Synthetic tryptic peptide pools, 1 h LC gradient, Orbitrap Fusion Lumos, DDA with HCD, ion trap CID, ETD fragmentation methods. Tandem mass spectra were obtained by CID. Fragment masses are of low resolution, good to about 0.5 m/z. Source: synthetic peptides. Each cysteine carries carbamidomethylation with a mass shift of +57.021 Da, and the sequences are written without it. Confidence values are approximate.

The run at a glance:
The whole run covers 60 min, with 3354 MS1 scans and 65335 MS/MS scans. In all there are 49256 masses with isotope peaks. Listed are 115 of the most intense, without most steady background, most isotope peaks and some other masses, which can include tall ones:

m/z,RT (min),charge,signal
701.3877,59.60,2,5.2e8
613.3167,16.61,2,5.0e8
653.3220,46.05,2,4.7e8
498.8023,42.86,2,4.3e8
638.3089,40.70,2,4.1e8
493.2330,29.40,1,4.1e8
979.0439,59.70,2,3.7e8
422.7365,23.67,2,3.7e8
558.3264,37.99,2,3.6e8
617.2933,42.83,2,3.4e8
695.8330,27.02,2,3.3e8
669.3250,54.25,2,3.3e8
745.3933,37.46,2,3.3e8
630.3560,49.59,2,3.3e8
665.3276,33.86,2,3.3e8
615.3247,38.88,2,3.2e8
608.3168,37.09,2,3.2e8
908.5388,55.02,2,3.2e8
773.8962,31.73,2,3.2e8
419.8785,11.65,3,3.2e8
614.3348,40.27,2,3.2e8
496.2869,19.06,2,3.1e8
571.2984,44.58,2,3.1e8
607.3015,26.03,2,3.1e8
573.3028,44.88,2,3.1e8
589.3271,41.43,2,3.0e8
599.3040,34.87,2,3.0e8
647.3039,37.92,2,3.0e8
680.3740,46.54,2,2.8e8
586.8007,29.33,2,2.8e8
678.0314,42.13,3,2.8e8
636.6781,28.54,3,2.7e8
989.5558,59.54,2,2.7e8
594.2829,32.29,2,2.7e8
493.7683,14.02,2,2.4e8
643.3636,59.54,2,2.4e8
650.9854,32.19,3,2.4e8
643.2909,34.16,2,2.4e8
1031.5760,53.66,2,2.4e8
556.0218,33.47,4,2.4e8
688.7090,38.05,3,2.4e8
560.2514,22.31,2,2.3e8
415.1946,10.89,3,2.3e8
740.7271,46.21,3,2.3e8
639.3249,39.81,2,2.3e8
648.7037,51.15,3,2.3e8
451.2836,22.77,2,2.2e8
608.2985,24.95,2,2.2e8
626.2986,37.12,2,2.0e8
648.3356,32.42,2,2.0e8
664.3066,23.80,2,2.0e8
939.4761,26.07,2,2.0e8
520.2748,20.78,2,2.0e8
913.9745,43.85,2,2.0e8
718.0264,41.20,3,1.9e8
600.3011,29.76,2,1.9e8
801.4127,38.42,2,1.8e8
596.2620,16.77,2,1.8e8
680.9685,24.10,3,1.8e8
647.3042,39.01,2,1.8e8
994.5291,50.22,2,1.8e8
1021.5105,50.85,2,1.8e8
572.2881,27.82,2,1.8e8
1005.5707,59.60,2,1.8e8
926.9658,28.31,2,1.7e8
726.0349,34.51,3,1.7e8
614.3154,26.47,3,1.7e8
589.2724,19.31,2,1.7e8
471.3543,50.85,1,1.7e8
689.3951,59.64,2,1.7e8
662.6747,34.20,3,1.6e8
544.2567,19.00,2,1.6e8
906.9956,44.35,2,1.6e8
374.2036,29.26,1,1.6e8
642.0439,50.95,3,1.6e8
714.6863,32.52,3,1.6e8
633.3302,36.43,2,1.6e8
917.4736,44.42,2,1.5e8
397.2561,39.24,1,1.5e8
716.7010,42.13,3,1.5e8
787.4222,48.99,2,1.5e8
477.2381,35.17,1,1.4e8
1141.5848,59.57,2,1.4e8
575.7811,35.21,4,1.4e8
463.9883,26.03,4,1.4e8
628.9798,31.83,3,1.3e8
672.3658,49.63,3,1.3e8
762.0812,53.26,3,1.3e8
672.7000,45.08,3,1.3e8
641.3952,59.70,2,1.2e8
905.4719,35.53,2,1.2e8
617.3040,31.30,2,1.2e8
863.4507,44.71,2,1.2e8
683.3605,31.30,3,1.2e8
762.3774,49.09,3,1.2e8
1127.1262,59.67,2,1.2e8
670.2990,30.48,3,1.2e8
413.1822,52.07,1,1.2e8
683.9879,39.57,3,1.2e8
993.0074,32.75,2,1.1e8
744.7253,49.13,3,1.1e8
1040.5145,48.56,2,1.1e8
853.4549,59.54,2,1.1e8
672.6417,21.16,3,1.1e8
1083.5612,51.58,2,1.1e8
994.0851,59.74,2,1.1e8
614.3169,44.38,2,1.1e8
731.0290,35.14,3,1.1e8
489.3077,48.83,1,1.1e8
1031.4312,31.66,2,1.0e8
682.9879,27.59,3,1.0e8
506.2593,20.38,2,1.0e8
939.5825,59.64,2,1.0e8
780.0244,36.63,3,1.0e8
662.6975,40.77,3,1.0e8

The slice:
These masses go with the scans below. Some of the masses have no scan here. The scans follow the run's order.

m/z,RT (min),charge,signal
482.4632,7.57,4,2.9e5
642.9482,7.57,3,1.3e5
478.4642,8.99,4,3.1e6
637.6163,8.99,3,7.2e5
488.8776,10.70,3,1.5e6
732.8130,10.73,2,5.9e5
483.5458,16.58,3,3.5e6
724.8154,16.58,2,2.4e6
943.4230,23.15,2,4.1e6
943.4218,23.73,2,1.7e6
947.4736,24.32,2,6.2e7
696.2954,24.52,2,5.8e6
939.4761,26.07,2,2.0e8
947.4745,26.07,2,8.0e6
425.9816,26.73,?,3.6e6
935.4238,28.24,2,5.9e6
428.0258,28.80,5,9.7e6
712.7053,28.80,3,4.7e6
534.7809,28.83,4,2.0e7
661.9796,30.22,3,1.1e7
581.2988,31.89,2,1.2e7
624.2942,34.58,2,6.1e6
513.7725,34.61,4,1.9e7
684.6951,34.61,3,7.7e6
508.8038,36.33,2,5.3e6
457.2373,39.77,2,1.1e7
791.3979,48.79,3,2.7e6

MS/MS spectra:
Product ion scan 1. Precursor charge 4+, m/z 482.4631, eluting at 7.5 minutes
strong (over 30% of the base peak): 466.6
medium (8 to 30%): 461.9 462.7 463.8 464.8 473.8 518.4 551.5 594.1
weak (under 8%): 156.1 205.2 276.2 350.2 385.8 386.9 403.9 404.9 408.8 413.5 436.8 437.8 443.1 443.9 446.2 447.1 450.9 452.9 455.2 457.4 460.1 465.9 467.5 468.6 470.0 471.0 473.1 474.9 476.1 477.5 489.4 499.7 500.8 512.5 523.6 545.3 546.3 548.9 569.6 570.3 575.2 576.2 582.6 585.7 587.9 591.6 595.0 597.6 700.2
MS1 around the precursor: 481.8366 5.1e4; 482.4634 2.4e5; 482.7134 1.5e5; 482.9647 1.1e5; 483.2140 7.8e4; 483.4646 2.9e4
ID: M(+15.99)GAVSCRQGQHTQQGEH
Reliability: confident, 99%
Alternatives: nothing close
Fragment assignments: 205.2 -> b2 | 276.2 -> b3 | 518.4 -> y13^3 | 551.5 -> y14^3 | 594.1 -> y16^3

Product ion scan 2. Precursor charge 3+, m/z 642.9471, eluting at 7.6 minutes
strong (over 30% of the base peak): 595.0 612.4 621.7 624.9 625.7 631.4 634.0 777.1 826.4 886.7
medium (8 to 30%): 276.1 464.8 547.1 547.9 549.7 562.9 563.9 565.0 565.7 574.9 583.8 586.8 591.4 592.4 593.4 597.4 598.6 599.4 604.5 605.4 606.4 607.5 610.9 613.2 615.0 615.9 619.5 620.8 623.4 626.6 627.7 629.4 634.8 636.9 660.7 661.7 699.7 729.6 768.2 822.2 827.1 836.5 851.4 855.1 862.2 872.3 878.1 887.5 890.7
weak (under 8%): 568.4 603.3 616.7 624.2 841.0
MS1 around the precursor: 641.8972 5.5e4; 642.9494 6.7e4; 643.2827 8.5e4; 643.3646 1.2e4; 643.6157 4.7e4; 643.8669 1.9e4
ID: M(+15.99)GAVSCRQGQHTQQGEH
Reliability: confident, 99%
Alternatives: nothing close
Fragment assignments: 276.1 -> b3 | 615.0 -> b11^2 | 729.6 -> b13^2 | 777.1 -> y13^2 | 826.4 -> y14^2 | 836.5 -> y7 | 862.2 -> y15^2 | 886.7 -> b16^2 | 890.7 -> y16^2

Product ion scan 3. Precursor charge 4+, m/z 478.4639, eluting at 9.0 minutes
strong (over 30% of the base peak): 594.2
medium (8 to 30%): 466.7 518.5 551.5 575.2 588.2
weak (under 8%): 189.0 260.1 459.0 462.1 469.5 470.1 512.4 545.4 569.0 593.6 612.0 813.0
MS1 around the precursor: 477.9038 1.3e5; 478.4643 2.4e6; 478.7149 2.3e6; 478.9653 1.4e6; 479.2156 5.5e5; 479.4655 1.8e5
Compared with scan 1, the neutral mass is about 16.00 Da lighter. The peaks in common include that scan's y13^3, y14^3 and y16^3.
ID: MGAVSCRQGQHTQQGEH
Reliability: probable, 90%
Alternatives: nothing close
Fragment assignments: 518.5 -> y13^3 | 551.5 -> y14^3 | 575.2 -> y10^2 or y15^3 | 588.2 -> b6-H2O or y16-H2O^3 | 594.2 -> y16^3

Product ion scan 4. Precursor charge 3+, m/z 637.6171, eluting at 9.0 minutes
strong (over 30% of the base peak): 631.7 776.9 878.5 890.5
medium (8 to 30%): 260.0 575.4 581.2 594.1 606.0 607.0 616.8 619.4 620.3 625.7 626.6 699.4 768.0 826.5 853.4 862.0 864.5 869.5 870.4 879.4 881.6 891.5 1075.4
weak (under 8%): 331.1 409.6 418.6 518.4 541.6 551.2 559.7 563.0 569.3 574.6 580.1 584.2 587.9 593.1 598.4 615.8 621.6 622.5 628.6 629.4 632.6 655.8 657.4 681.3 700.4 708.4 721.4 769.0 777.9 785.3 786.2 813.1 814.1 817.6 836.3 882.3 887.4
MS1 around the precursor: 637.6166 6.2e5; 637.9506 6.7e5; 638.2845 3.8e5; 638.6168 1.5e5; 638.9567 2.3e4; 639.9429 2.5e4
Against scan 2, the neutral mass is about 15.99 Da lighter. The peaks in common include scan 2's y7, y13^2, y14^2, y15^2 and y16^2. Moved by the same mass, divided by the ion's charge: scan 2's b3 to 260.0, b11^2 to 607.0, b13^2 to 721.4, b16^2 to 878.5.
ID: MGAVSCRQGQHTQQGEH
Reliability: confident, 99%
Alternatives: nothing close
Fragment assignments: 260.0 -> b3 | 575.4 -> y10^2 | 581.2 -> y5-NH3 | 594.1 -> y16^3 | 606.0 -> b6 | 607.0 -> b11^2 | 631.7 -> parent-H2O^3 | 657.4 -> b12^2 | 681.3 -> y6-H2O | 699.4 -> y6 | 700.4 -> y6 M+1 | 721.4 -> b13^2 | 768.0 -> y13-H2O^2 | 776.9 -> y13^2 | 785.3 -> b14^2 | 826.5 -> y14^2 | 836.3 -> y7 | 862.0 -> y15^2 | 869.5 -> b16-H2O^2 | 878.5 -> b16^2 | 881.6 -> y16-H2O^2 | 890.5 -> y16^2 | 1075.4 -> b10

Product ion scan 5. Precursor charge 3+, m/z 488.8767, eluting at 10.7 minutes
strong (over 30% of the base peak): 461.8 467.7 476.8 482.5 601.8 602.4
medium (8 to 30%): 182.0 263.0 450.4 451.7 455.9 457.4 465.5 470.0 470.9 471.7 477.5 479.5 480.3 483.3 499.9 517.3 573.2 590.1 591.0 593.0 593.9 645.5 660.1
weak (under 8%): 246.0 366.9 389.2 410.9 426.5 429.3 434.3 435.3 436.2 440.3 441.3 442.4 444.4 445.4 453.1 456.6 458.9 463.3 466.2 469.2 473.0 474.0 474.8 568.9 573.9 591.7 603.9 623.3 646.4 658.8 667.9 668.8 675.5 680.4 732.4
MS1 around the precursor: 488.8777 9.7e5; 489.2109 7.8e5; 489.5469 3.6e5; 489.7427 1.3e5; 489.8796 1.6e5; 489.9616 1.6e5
ID: DM(+15.99)GFHESQQNQK
Reliability: confident, 99%
Alternatives: nothing close
Fragment assignments: 263.0 -> b2 | 389.2 -> y3 | 499.9 -> y8^2 | 517.3 -> y4 | 573.2 -> y9^2 | 601.8 -> y10^2 | 645.5 -> y5 | 660.1 -> b11^2 | 675.5 -> y11^2 | 732.4 -> y6

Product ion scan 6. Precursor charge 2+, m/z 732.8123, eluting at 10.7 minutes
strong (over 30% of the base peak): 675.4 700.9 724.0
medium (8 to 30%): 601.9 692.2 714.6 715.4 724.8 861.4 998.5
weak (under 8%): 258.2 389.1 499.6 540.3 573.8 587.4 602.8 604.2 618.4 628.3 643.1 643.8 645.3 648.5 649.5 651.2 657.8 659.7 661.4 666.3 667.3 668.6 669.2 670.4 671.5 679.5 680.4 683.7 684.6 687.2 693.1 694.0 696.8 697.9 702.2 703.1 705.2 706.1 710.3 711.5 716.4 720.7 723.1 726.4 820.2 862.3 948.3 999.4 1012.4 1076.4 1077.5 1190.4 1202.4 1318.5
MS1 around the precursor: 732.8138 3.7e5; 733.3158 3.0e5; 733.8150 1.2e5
The same neutral mass as scan 5, at another charge and at about the same time. Shared peaks include scan 5's y3, y5, y8^2, y10^2 and y11^2.
ID: DM(+15.99)GFHESQQNQK
Reliability: confident, 99%
Alternatives: nothing close
Fragment assignments: 389.1 -> y3 | 499.6 -> y8^2 | 601.9 -> y10^2 | 604.2 -> b5 | 645.3 -> y5 | 675.4 -> y11^2 | 705.2 -> a6 | 715.4 -> y6-NH3 or b6-H2O | 724.0 -> parent-H2O^2 | 724.8 -> parent-NH3^2 | 820.2 -> b7 | 861.4 -> y7 | 862.3 -> y7 M+1 | 948.3 -> b8 | 998.5 -> y8 | 999.4 -> y8 M+1 | 1076.4 -> b9 | 1077.5 -> b9 M+1 | 1190.4 -> b10 | 1318.5 -> b11

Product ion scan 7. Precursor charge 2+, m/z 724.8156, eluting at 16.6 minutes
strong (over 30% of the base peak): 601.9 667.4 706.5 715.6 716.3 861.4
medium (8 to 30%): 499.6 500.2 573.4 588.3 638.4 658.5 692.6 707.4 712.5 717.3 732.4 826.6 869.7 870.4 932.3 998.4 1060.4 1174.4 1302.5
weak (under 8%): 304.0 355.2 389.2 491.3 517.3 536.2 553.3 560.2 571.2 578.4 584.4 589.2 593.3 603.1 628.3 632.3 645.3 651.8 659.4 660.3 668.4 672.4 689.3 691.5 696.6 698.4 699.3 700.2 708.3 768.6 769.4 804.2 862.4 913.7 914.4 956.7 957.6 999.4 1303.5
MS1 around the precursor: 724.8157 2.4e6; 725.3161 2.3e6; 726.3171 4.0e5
Against scan 5, this peptide measures about 15.99 Da lighter. Shared peaks include scan 5's y3, y4, y5, y6, y8^2, y9^2 and y10^2. Shifted by that mass, divided by the ion's charge: that scan's y11^2 to 667.4.
ID: DMGFHESQQNQK
Reliability: confident, 99%
Alternatives: nothing close
Fragment assignments: 304.0 -> b3 | 389.2 -> y3 | 499.6 -> y8^2 | 517.3 -> y4 | 560.2 -> a5 | 571.2 -> b5-NH3 | 573.4 -> y9^2 | 588.3 -> b5 | 589.2 -> b5 M+1 | 601.9 -> y10^2 | 628.3 -> y5-NH3 | 645.3 -> y5 | 667.4 -> y11^2 | 689.3 -> a6 | 715.6 -> parent-H2O^2 | 717.3 -> b6 | 732.4 -> y6 | 804.2 -> b7 | 861.4 -> y7 | 862.4 -> y7 M+1 | 914.4 -> b8-H2O | 932.3 -> b8 | 998.4 -> y8 | 999.4 -> y8 M+1 | 1060.4 -> b9 | 1174.4 -> b10 | 1302.5 -> b11 | 1303.5 -> b11 M+1

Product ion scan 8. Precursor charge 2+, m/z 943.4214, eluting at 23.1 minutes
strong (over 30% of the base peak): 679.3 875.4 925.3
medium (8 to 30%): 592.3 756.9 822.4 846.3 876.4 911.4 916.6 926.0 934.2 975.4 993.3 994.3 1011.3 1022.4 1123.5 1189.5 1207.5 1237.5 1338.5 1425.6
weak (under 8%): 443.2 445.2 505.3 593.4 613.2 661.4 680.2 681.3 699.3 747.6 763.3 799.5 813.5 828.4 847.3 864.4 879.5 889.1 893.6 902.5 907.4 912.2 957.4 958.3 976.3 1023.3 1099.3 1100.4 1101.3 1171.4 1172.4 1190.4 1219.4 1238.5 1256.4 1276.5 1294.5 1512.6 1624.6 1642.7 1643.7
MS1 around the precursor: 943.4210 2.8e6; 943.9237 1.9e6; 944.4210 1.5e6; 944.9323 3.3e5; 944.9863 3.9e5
ID: EIMSSTNTM(+15.99)PVSSCTPK
Reliability: confident, 99%
Alternatives: nothing close
Fragment assignments: 443.2 -> b4-H2O | 505.3 -> y4 | 592.3 -> y5 | 593.4 -> y5 M+1 | 679.3 -> y6 | 680.2 -> y6 M+1 | 756.9 -> y14^2 | 763.3 -> b7 | 822.4 -> y15^2 | 846.3 -> b8-H2O | 864.4 -> b8 | 875.4 -> y8 | 876.4 -> y8 M+1 | 934.2 -> parent-H2O^2 | 993.3 -> b9-H2O | 1011.3 -> b9 | 1022.4 -> y9 | 1023.3 -> y9 M+1 | 1123.5 -> y10 | 1189.5 -> b11-H2O | 1207.5 -> b11 | 1219.4 -> y11-H2O | 1237.5 -> y11 | 1238.5 -> y11 M+1 | 1276.5 -> b12-H2O | 1294.5 -> b12 | 1338.5 -> y12 | 1425.6 -> y13 | 1512.6 -> y14 | 1624.6 -> b15-H2O | 1642.7 -> b15

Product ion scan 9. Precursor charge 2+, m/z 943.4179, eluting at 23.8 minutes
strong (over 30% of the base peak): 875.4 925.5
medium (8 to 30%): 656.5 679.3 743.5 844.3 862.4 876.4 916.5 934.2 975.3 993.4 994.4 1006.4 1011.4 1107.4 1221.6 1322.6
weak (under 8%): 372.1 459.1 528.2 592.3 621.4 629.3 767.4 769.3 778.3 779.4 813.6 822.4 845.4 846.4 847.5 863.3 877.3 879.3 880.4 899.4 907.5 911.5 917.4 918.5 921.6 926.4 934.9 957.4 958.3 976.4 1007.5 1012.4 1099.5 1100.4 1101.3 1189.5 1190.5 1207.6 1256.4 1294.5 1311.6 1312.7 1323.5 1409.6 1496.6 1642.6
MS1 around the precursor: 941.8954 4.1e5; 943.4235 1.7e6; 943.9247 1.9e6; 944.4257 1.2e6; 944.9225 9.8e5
Same precursor as scan 8. A modification may sit on another residue here, which would move the fragments between the two sites. Recurring here: that scan's b9, b11, b12, b15, y5, y6, y8 and y15^2.
ID: EIM(+15.99)SSTNTMPVSSCTPK
Reliability: confident, 99%
Alternatives: nothing close
Fragment assignments: 372.1 -> b3-H2O | 459.1 -> b4-H2O | 592.3 -> y5 | 679.3 -> y6 | 778.3 -> y7 | 779.4 -> b7 | 822.4 -> y15^2 | 862.4 -> b8-H2O | 875.4 -> y8 | 876.4 -> y8 M+1 | 880.4 -> b8 | 934.2 -> parent-H2O^2 | 993.4 -> b9-H2O | 1006.4 -> y9 | 1007.5 -> y9 M+1 | 1011.4 -> b9 | 1012.4 -> b9 M+1 | 1107.4 -> y10 | 1189.5 -> b11-H2O | 1190.5 -> b11-NH3 | 1207.6 -> b11 | 1221.6 -> y11 | 1294.5 -> b12 | 1322.6 -> y12 | 1323.5 -> y12 M+1 | 1409.6 -> y13 | 1496.6 -> y14 | 1642.6 -> b15

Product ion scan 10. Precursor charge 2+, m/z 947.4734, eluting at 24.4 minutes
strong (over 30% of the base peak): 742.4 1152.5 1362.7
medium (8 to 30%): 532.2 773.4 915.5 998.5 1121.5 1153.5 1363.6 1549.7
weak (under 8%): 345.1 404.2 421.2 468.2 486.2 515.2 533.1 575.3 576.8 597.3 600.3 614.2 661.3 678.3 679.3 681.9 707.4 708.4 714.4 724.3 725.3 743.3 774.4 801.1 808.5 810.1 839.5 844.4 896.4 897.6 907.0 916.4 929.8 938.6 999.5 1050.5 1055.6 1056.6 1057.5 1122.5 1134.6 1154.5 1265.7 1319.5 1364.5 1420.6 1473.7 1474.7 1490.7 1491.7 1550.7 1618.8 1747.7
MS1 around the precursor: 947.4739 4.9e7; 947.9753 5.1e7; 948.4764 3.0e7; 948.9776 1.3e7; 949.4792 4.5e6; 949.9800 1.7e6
ID: M(+15.99)QQQPLPGPGAPTTEPTK
Reliability: confident, 99%
Alternatives: nothing close
Fragment assignments: 345.1 -> y3 | 404.2 -> b3 | 515.2 -> b4-NH3 | 532.2 -> b4 | 533.1 -> b4 M+1 | 575.3 -> y5 | 576.8 -> y12^2 | 724.3 -> b6-H2O | 725.3 -> b6-NH3 | 742.4 -> b6 | 743.3 -> b6 M+1 | 773.4 -> y7 | 774.4 -> y7 M+1 | 801.1 -> y16-H2O^2 | 810.1 -> y16^2 | 839.5 -> b7 | 844.4 -> y8 | 896.4 -> b8 | 938.6 -> parent-H2O^2 | 998.5 -> y10 | 999.5 -> y10 M+1 | 1050.5 -> b10 | 1055.6 -> y11 | 1056.6 -> y11 M+1 | 1121.5 -> b11 | 1122.5 -> b11 M+1 | 1152.5 -> y12 | 1153.5 -> y12 M+1 | 1265.7 -> y13 | 1362.7 -> y14 | 1363.6 -> y14 M+1 | 1420.6 -> b14 | 1473.7 -> y15-NH3 | 1474.7 -> y15-NH3 M+1 | 1490.7 -> y15 | 1491.7 -> y15 M+1 | 1549.7 -> b15 | 1550.7 -> b15 M+1

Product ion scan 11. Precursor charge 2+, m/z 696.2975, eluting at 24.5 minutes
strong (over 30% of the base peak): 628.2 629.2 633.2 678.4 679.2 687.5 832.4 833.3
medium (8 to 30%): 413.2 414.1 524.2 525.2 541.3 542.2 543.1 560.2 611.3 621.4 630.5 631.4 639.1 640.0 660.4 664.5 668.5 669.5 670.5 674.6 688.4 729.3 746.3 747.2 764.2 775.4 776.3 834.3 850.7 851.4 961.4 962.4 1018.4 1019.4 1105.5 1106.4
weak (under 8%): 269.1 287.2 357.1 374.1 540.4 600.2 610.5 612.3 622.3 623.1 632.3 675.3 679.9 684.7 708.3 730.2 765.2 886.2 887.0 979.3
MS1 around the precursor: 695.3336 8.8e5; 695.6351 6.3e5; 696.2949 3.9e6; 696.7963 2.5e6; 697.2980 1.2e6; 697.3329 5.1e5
ID: NGDSGEGFSQGSHL
Reliability: confident, 99%
Alternatives: nothing close
Fragment assignments: 269.1 -> y2 | 287.2 -> b3 | 357.1 -> b4-NH3 | 374.1 -> b4 | 413.2 -> y4 | 524.2 -> y5-NH3 | 541.3 -> y5 | 542.2 -> b6-H2O | 543.1 -> b6-NH3 | 560.2 -> b6 | 600.2 -> b7-NH3 | 611.3 -> y6-NH3 | 628.2 -> y6 | 629.2 -> y6 M+1 | 687.5 -> parent-H2O^2 | 746.3 -> b8-H2O | 747.2 -> b8-NH3 | 764.2 -> b8 | 765.2 -> b8 M+1 | 775.4 -> y7 | 776.3 -> y7 M+1 | 832.4 -> y8 | 833.3 -> y8 M+1 | 851.4 -> b9 | 961.4 -> y9 | 962.4 -> y9 M+1 | 979.3 -> b10 | 1018.4 -> y10 | 1105.5 -> y11

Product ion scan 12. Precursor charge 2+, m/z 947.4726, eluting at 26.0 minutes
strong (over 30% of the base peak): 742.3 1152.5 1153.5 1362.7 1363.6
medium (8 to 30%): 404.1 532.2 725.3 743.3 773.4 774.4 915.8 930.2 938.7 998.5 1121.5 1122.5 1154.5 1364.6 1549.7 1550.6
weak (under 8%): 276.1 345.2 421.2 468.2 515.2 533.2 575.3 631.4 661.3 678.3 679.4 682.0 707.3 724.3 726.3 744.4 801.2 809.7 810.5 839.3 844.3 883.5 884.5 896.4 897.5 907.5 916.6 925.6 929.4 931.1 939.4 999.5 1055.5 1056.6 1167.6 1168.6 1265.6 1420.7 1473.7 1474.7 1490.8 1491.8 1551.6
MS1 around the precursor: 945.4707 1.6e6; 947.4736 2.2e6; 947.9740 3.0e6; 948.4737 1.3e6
The same precursor as scan 10, but 2 min later. Recurring here: that scan's y7, y8, y10, y11, y12, y13, y14 and y15.
ID: M(+15.99)QQQPLPGPGAPTTEPTK
Reliability: confident, 99%
Alternatives: nothing close
Fragment assignments: 276.1 -> b2 | 345.2 -> y3 | 404.1 -> b3 | 515.2 -> b4-NH3 | 532.2 -> b4 | 533.2 -> b4 M+1 | 575.3 -> y5 | 682.0 -> y14^2 | 724.3 -> b6-H2O | 725.3 -> b6-NH3 | 726.3 -> b6-NH3 M+1 | 742.3 -> b6 | 743.3 -> b6 M+1 | 773.4 -> y7 | 774.4 -> y7 M+1 | 839.3 -> b7 | 844.3 -> y8 | 883.5 -> y9-H2O | 896.4 -> b8 | 938.7 -> parent-H2O^2 | 998.5 -> y10 | 999.5 -> y10 M+1 | 1055.5 -> y11 | 1056.6 -> y11 M+1 | 1121.5 -> b11 | 1122.5 -> b11 M+1 | 1152.5 -> y12 | 1153.5 -> y12 M+1 | 1265.6 -> y13 | 1362.7 -> y14 | 1363.6 -> y14 M+1 | 1420.7 -> b14 | 1473.7 -> y15-NH3 | 1474.7 -> y15-NH3 M+1 | 1490.8 -> y15 | 1491.8 -> y15 M+1 | 1549.7 -> b15

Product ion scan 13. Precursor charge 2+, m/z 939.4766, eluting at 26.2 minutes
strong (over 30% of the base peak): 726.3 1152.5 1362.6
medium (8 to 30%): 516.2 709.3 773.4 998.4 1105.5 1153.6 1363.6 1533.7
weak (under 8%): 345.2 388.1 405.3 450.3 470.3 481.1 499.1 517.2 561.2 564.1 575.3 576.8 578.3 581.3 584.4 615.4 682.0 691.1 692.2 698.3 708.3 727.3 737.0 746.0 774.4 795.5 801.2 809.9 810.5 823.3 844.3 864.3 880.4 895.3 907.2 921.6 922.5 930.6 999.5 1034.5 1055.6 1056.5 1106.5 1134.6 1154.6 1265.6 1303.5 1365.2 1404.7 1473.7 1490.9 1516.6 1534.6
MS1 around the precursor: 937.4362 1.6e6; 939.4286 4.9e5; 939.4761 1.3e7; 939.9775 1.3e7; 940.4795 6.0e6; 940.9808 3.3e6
Relative to scan 12, the neutral mass is about 15.99 Da lighter. The peaks in common include that scan's y8, y10, y11, y12, y13, y14, y14^2 and y15. Shifted by that mass: scan 12's b3 to 388.1, b4 to 516.2, b6 to 726.3, b8 to 880.4, b11 to 1105.5.
ID: MQQQPLPGPGAPTTEPTK
Reliability: confident, 99%
Alternatives: nothing close
Fragment assignments: 345.2 -> y3 | 388.1 -> b3 | 499.1 -> b4-NH3 | 516.2 -> b4 | 517.2 -> b4 M+1 | 575.3 -> y5 | 576.8 -> y12^2 | 682.0 -> y14^2 | 698.3 -> a6 | 708.3 -> b6-H2O | 709.3 -> b6-NH3 | 726.3 -> b6 | 727.3 -> b6 M+1 | 737.0 -> y15-H2O^2 | 746.0 -> y15^2 | 773.4 -> y7 | 774.4 -> y7 M+1 | 795.5 -> a7 | 809.9 -> y16^2 | 844.3 -> y8 | 880.4 -> b8 | 930.6 -> parent-H2O^2 | 998.4 -> y10 | 999.5 -> y10 M+1 | 1055.6 -> y11 | 1056.5 -> y11 M+1 | 1105.5 -> b11 | 1106.5 -> b11 M+1 | 1134.6 -> y12-H2O | 1152.5 -> y12 | 1153.6 -> y12 M+1 | 1265.6 -> y13 | 1362.6 -> y14 | 1363.6 -> y14 M+1 | 1473.7 -> y15-NH3 | 1490.9 -> y15 | 1533.7 -> b15 | 1534.6 -> b15 M+1

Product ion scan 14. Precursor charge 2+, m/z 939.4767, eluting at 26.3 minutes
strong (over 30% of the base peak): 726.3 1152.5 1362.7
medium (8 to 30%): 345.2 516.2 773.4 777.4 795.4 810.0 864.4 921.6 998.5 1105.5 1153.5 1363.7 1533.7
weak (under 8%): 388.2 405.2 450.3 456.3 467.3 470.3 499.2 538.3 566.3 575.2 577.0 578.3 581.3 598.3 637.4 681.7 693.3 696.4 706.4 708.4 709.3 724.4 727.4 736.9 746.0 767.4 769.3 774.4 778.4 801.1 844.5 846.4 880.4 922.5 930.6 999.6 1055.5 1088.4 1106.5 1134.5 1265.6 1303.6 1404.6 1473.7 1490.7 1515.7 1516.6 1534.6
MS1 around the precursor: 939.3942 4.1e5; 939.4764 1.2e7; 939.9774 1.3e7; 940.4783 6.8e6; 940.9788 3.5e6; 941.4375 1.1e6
The same precursor as scan 13 and at about the same time. Recurring here: scan 13's y12, y12^2, y13, y14, y14^2, y15, y15^2 and y16^2.
ID: MQQQPLPGPGAPTTEPTK
Reliability: confident, 99%
Alternatives: nothing close
Fragment assignments: 345.2 -> y3 | 388.2 -> b3 | 499.2 -> b4-NH3 | 516.2 -> b4 | 575.2 -> y5 | 577.0 -> y12^2 | 681.7 -> y14^2 | 708.4 -> b6-H2O | 709.3 -> b6-NH3 | 726.3 -> b6 | 727.4 -> b6 M+1 | 746.0 -> y15^2 | 773.4 -> y7 | 774.4 -> y7 M+1 | 795.4 -> a7 | 810.0 -> y16^2 | 844.5 -> y8 | 880.4 -> b8 | 930.6 -> parent-H2O^2 | 998.5 -> y10 | 999.6 -> y10 M+1 | 1055.5 -> y11 | 1088.4 -> b11-NH3 | 1105.5 -> b11 | 1106.5 -> b11 M+1 | 1134.5 -> y12-H2O | 1152.5 -> y12 | 1153.5 -> y12 M+1 | 1265.6 -> y13 | 1303.6 -> b13 | 1362.7 -> y14 | 1363.7 -> y14 M+1 | 1404.6 -> b14 | 1473.7 -> y15-NH3 | 1490.7 -> y15 | 1515.7 -> b15-H2O | 1533.7 -> b15 | 1534.6 -> b15 M+1

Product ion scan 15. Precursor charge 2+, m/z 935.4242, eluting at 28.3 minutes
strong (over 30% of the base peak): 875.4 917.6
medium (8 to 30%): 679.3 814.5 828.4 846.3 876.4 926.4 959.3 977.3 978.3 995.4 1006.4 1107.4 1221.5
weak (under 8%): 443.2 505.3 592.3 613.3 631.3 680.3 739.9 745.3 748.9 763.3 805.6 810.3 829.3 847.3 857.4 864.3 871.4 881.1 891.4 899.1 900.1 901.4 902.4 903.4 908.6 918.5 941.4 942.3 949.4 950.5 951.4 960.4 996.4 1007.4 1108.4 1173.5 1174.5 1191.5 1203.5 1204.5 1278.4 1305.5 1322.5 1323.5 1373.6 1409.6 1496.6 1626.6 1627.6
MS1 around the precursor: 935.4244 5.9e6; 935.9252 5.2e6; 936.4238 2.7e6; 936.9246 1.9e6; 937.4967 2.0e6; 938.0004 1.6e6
Against scan 9, this peptide measures about 15.99 Da lighter. The peaks in common include scan 9's y6, y8, y9, y10, y11, y12, y13 and y14. Moved by the same mass: that scan's b7 to 763.3, b8 to 864.3, b9 to 995.4, b11 to 1191.5, b12 to 1278.4.
ID: EIMSSTNTMPVSSCTPK
Reliability: confident, 99%
Alternatives: nothing close
Fragment assignments: 443.2 -> b4-H2O | 505.3 -> y4 | 592.3 -> y5 | 631.3 -> b6-H2O | 679.3 -> y6 | 680.3 -> y6 M+1 | 745.3 -> b7-H2O | 748.9 -> y14^2 | 763.3 -> b7 | 814.5 -> y15^2 | 846.3 -> b8-H2O | 857.4 -> y8-H2O | 864.3 -> b8 | 875.4 -> y8 | 876.4 -> y8 M+1 | 926.4 -> parent-H2O^2 | 977.3 -> b9-H2O | 995.4 -> b9 | 996.4 -> b9 M+1 | 1006.4 -> y9 | 1007.4 -> y9 M+1 | 1107.4 -> y10 | 1108.4 -> y10 M+1 | 1173.5 -> b11-H2O | 1191.5 -> b11 | 1203.5 -> y11-H2O | 1204.5 -> y11-NH3 | 1221.5 -> y11 | 1278.4 -> b12 | 1305.5 -> y12-NH3 | 1322.5 -> y12 | 1323.5 -> y12 M+1 | 1409.6 -> y13 | 1496.6 -> y14 | 1626.6 -> b15

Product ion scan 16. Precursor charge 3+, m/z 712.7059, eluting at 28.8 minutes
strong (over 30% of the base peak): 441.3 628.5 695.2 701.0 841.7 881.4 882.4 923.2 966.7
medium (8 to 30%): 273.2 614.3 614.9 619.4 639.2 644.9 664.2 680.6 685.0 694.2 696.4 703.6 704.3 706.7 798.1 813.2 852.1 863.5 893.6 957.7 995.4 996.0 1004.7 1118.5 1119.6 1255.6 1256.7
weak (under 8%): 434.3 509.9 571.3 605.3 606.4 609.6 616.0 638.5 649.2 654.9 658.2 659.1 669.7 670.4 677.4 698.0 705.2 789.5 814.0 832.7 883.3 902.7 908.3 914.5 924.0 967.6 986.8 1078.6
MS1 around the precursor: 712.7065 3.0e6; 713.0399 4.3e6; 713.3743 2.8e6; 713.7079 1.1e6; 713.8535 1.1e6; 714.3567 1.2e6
ID: GFSYSPRLPLHPNVHTGEK
Reliability: confident, 99%
Alternatives: nothing close
Fragment assignments: 434.3 -> y4 | 441.3 -> y8^2 | 509.9 -> y9^2 | 571.3 -> y5 | 614.9 -> y11^2 | 619.4 -> b11-H2O^2 | 628.5 -> b11^2 | 639.2 -> b6 | 644.9 -> y17^3 | 664.2 -> b18^3 | 670.4 -> y6 | 706.7 -> parent-H2O^3 | 798.1 -> y14^2 | 841.7 -> y15^2 | 852.1 -> b15^2 | 863.5 -> y8-H2O | 881.4 -> y8 | 882.4 -> y8 M+1 | 893.6 -> b16-H2O^2 | 902.7 -> b16^2 | 908.3 -> b8 | 923.2 -> y16^2 | 966.7 -> y17^2 | 995.4 -> b18^2 | 1118.5 -> b10 | 1119.6 -> b10 M+1 | 1255.6 -> b11 | 1256.7 -> b11 M+1

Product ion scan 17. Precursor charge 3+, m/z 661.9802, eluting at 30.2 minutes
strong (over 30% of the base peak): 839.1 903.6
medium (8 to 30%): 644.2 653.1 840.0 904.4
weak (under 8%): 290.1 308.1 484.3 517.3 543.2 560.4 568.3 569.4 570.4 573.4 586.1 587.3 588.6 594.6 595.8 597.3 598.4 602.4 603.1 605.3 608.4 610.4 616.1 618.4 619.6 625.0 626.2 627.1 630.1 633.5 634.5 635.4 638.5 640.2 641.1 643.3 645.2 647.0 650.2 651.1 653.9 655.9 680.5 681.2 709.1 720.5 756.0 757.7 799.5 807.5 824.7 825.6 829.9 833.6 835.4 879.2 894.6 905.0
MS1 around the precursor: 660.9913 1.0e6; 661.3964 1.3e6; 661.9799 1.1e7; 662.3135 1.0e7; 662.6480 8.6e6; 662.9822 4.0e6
ID: GSLISHQLVHTGEGPYEC
Reliability: probable, 90%
Alternatives: nothing close
Fragment assignments: 290.1 -> y2-H2O | 308.1 -> y2 | 587.3 -> b11^2 | 680.5 -> b13^2 | 709.1 -> b14^2 | 839.1 -> b16^2 | 903.6 -> b17^2

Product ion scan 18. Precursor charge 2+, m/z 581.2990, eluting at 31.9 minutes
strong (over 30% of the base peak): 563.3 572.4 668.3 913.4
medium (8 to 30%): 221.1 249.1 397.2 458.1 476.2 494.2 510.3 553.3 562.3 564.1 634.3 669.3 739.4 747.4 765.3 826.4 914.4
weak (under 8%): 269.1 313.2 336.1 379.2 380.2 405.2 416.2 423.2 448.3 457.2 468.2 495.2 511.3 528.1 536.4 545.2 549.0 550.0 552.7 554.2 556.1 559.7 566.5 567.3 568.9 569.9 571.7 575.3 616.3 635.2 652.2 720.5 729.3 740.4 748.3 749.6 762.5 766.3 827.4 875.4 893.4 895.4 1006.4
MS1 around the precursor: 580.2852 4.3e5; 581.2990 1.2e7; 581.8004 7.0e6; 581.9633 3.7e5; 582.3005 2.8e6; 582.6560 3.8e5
ID: TFSSASALQIH
Reliability: confident, 99%
Alternatives: nothing close
Fragment assignments: 221.1 -> a2 | 249.1 -> b2 | 269.1 -> y2 | 336.1 -> b3 | 379.2 -> y3-H2O | 380.2 -> y3-NH3 | 397.2 -> y3 | 405.2 -> b4-H2O | 423.2 -> b4 | 457.2 -> y9^2 | 476.2 -> b5-H2O | 494.2 -> b5 | 495.2 -> b5 M+1 | 510.3 -> y4 | 511.3 -> y4 M+1 | 563.3 -> b6-H2O | 564.1 -> b6-H2O M+1 | 572.4 -> parent-H2O^2 | 634.3 -> b7-H2O | 635.2 -> b7-H2O M+1 | 652.2 -> b7 | 668.3 -> y6 | 669.3 -> y6 M+1 | 739.4 -> y7 | 740.4 -> y7 M+1 | 747.4 -> b8-H2O | 748.3 -> b8-H2O M+1 | 765.3 -> b8 | 766.3 -> b8 M+1 | 826.4 -> y8 | 827.4 -> y8 M+1 | 875.4 -> b9-H2O | 893.4 -> b9 | 895.4 -> y9-H2O | 913.4 -> y9 | 914.4 -> y9 M+1 | 1006.4 -> b10

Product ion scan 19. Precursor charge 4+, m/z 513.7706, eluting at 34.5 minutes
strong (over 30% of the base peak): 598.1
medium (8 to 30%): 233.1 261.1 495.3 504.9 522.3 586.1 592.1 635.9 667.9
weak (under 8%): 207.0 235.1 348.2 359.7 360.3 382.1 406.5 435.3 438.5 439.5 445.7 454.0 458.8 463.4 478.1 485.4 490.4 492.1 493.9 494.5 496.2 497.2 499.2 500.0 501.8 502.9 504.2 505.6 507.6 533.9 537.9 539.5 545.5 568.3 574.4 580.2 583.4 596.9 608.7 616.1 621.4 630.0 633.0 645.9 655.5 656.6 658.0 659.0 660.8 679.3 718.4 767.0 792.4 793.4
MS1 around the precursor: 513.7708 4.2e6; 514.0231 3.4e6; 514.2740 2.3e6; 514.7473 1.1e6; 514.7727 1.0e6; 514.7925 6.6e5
ID: FLASTPGHSHTPTPVSLFR
Reliability: confident, 99%
Alternatives: nothing close
Fragment assignments: 233.1 -> a2 | 261.1 -> b2 | 435.3 -> y3 | 522.3 -> y4 | 592.1 -> y17-H2O^3 | 598.1 -> y17^3 | 635.9 -> y18^3 | 667.9 -> b13^2

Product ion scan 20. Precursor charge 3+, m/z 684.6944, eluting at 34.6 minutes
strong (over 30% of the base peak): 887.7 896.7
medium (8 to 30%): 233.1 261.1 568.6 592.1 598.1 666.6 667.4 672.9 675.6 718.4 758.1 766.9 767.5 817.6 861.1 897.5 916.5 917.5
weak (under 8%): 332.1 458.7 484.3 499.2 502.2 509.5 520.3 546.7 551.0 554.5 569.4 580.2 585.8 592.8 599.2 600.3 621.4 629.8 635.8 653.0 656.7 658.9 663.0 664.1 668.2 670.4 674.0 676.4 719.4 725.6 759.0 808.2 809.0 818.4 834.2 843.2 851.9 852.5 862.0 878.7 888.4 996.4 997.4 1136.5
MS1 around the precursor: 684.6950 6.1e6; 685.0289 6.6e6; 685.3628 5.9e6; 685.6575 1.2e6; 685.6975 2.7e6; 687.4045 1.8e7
ID: FLASTPGHSHTPTPVSLFR
Reliability: confident, 99%
Alternatives: nothing close
Fragment assignments: 233.1 -> a2 | 261.1 -> b2 | 332.1 -> b3 | 502.2 -> b5-H2O | 520.3 -> b5 | 598.1 -> y17^3 | 718.4 -> y6 | 719.4 -> y6 M+1 | 758.1 -> y14-H2O^2 | 766.9 -> y14^2 | 817.6 -> y15^2 | 861.1 -> y16^2 | 887.7 -> y17-H2O^2 | 896.7 -> y17^2 | 916.5 -> y8 | 917.5 -> y8 M+1 | 1136.5 -> b11

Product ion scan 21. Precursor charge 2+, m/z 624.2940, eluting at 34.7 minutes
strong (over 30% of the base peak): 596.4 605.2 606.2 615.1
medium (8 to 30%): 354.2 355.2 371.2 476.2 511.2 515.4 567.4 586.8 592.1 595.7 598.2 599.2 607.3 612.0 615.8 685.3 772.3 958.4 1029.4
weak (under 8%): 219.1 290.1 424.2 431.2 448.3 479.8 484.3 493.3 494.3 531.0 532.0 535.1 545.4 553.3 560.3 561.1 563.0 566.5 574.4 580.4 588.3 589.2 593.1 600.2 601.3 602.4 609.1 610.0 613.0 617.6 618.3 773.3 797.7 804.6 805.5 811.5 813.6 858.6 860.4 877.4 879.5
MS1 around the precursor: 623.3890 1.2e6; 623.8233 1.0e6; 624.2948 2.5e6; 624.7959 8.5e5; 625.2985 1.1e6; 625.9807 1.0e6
ID: AFAWSSNLSQH
Reliability: confident, 99%
Alternatives: nothing close
Fragment assignments: 219.1 -> b2 | 290.1 -> b3 | 354.2 -> y3-NH3 | 371.2 -> y3 | 448.3 -> a4 | 476.2 -> b4 | 479.8 -> y8^2 | 484.3 -> y4 | 515.4 -> y9^2 | 598.2 -> y5 | 615.1 -> parent-H2O^2 | 685.3 -> y6 | 772.3 -> y7 | 773.3 -> y7 M+1 | 860.4 -> b8-NH3 | 877.4 -> b8 | 958.4 -> y8 | 1029.4 -> y9

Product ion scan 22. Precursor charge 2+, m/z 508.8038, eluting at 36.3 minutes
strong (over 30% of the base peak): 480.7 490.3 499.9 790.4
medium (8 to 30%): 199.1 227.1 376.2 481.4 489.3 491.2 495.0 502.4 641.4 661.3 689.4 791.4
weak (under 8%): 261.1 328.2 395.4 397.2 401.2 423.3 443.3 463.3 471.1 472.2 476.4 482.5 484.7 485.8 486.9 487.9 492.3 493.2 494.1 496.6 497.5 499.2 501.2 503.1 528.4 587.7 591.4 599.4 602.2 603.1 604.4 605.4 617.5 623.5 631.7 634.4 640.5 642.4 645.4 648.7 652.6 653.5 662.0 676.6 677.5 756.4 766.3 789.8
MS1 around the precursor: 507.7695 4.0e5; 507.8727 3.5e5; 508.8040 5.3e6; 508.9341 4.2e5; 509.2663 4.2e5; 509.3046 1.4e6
ID: LITSILDNK
Reliability: confident, 99%
Alternatives: nothing close
Fragment assignments: 199.1 -> a2 | 227.1 -> b2 | 261.1 -> y2 | 328.2 -> b3 | 376.2 -> y3 | 397.2 -> b4-H2O | 489.3 -> y4 | 499.9 -> parent-H2O^2 | 528.4 -> b5 | 623.5 -> b6-H2O | 641.4 -> b6 | 642.4 -> b6 M+1 | 689.4 -> y6 | 756.4 -> b7 | 790.4 -> y7 | 791.4 -> y7 M+1

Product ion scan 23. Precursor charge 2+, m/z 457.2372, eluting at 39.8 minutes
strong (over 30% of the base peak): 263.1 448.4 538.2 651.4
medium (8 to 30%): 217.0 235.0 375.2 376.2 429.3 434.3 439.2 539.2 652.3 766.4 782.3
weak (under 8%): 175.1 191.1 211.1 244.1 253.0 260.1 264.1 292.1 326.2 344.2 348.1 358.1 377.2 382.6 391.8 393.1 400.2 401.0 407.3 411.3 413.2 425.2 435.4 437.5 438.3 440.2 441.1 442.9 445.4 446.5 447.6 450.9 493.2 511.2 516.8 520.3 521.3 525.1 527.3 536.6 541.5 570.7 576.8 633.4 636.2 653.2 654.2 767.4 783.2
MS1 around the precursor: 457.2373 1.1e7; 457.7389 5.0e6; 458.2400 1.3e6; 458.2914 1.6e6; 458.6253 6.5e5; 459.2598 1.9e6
ID: FDIYDKL
Reliability: confident, 99%
Alternatives: nothing close
Fragment assignments: 235.0 -> a2 | 260.1 -> y2 | 263.1 -> b2 | 326.2 -> y5^2 | 348.1 -> a3 | 375.2 -> y3 | 376.2 -> b3 | 377.2 -> b3 M+1 | 448.4 -> parent-H2O^2 | 511.2 -> a4 | 520.3 -> y4-H2O | 538.2 -> y4 | 651.4 -> y5 | 652.3 -> y5 M+1 | 654.2 -> b5 | 766.4 -> y6 | 767.4 -> y6 M+1 | 782.3 -> b6 | 783.2 -> b6 M+1

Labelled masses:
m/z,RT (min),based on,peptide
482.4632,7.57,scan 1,M(+15.99)GAVSCRQGQHTQQGEH
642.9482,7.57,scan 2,M(+15.99)GAVSCRQGQHTQQGEH
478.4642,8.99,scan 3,MGAVSCRQGQHTQQGEH
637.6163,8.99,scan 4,MGAVSCRQGQHTQQGEH
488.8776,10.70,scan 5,DM(+15.99)GFHESQQNQK
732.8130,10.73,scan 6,DM(+15.99)GFHESQQNQK
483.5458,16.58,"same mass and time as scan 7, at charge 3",DMGFHESQQNQK
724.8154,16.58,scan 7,DMGFHESQQNQK
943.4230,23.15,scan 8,EIMSSTNTM(+15.99)PVSSCTPK
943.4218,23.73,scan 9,EIM(+15.99)SSTNTMPVSSCTPK
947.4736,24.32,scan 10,M(+15.99)QQQPLPGPGAPTTEPTK
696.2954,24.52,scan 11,NGDSGEGFSQGSHL
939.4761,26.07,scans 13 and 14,MQQQPLPGPGAPTTEPTK
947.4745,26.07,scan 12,M(+15.99)QQQPLPGPGAPTTEPTK
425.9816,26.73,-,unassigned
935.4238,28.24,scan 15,EIMSSTNTMPVSSCTPK
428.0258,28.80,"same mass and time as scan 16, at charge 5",GFSYSPRLPLHPNVHTGEK
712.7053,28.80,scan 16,GFSYSPRLPLHPNVHTGEK
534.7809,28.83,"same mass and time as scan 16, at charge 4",GFSYSPRLPLHPNVHTGEK
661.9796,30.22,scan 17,GSLISHQLVHTGEGPYEC
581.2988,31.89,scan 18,TFSSASALQIH
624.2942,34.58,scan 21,AFAWSSNLSQH
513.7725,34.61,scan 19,FLASTPGHSHTPTPVSLFR
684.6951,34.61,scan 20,FLASTPGHSHTPTPVSLFR
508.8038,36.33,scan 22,LITSILDNK
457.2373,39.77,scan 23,FDIYDKL
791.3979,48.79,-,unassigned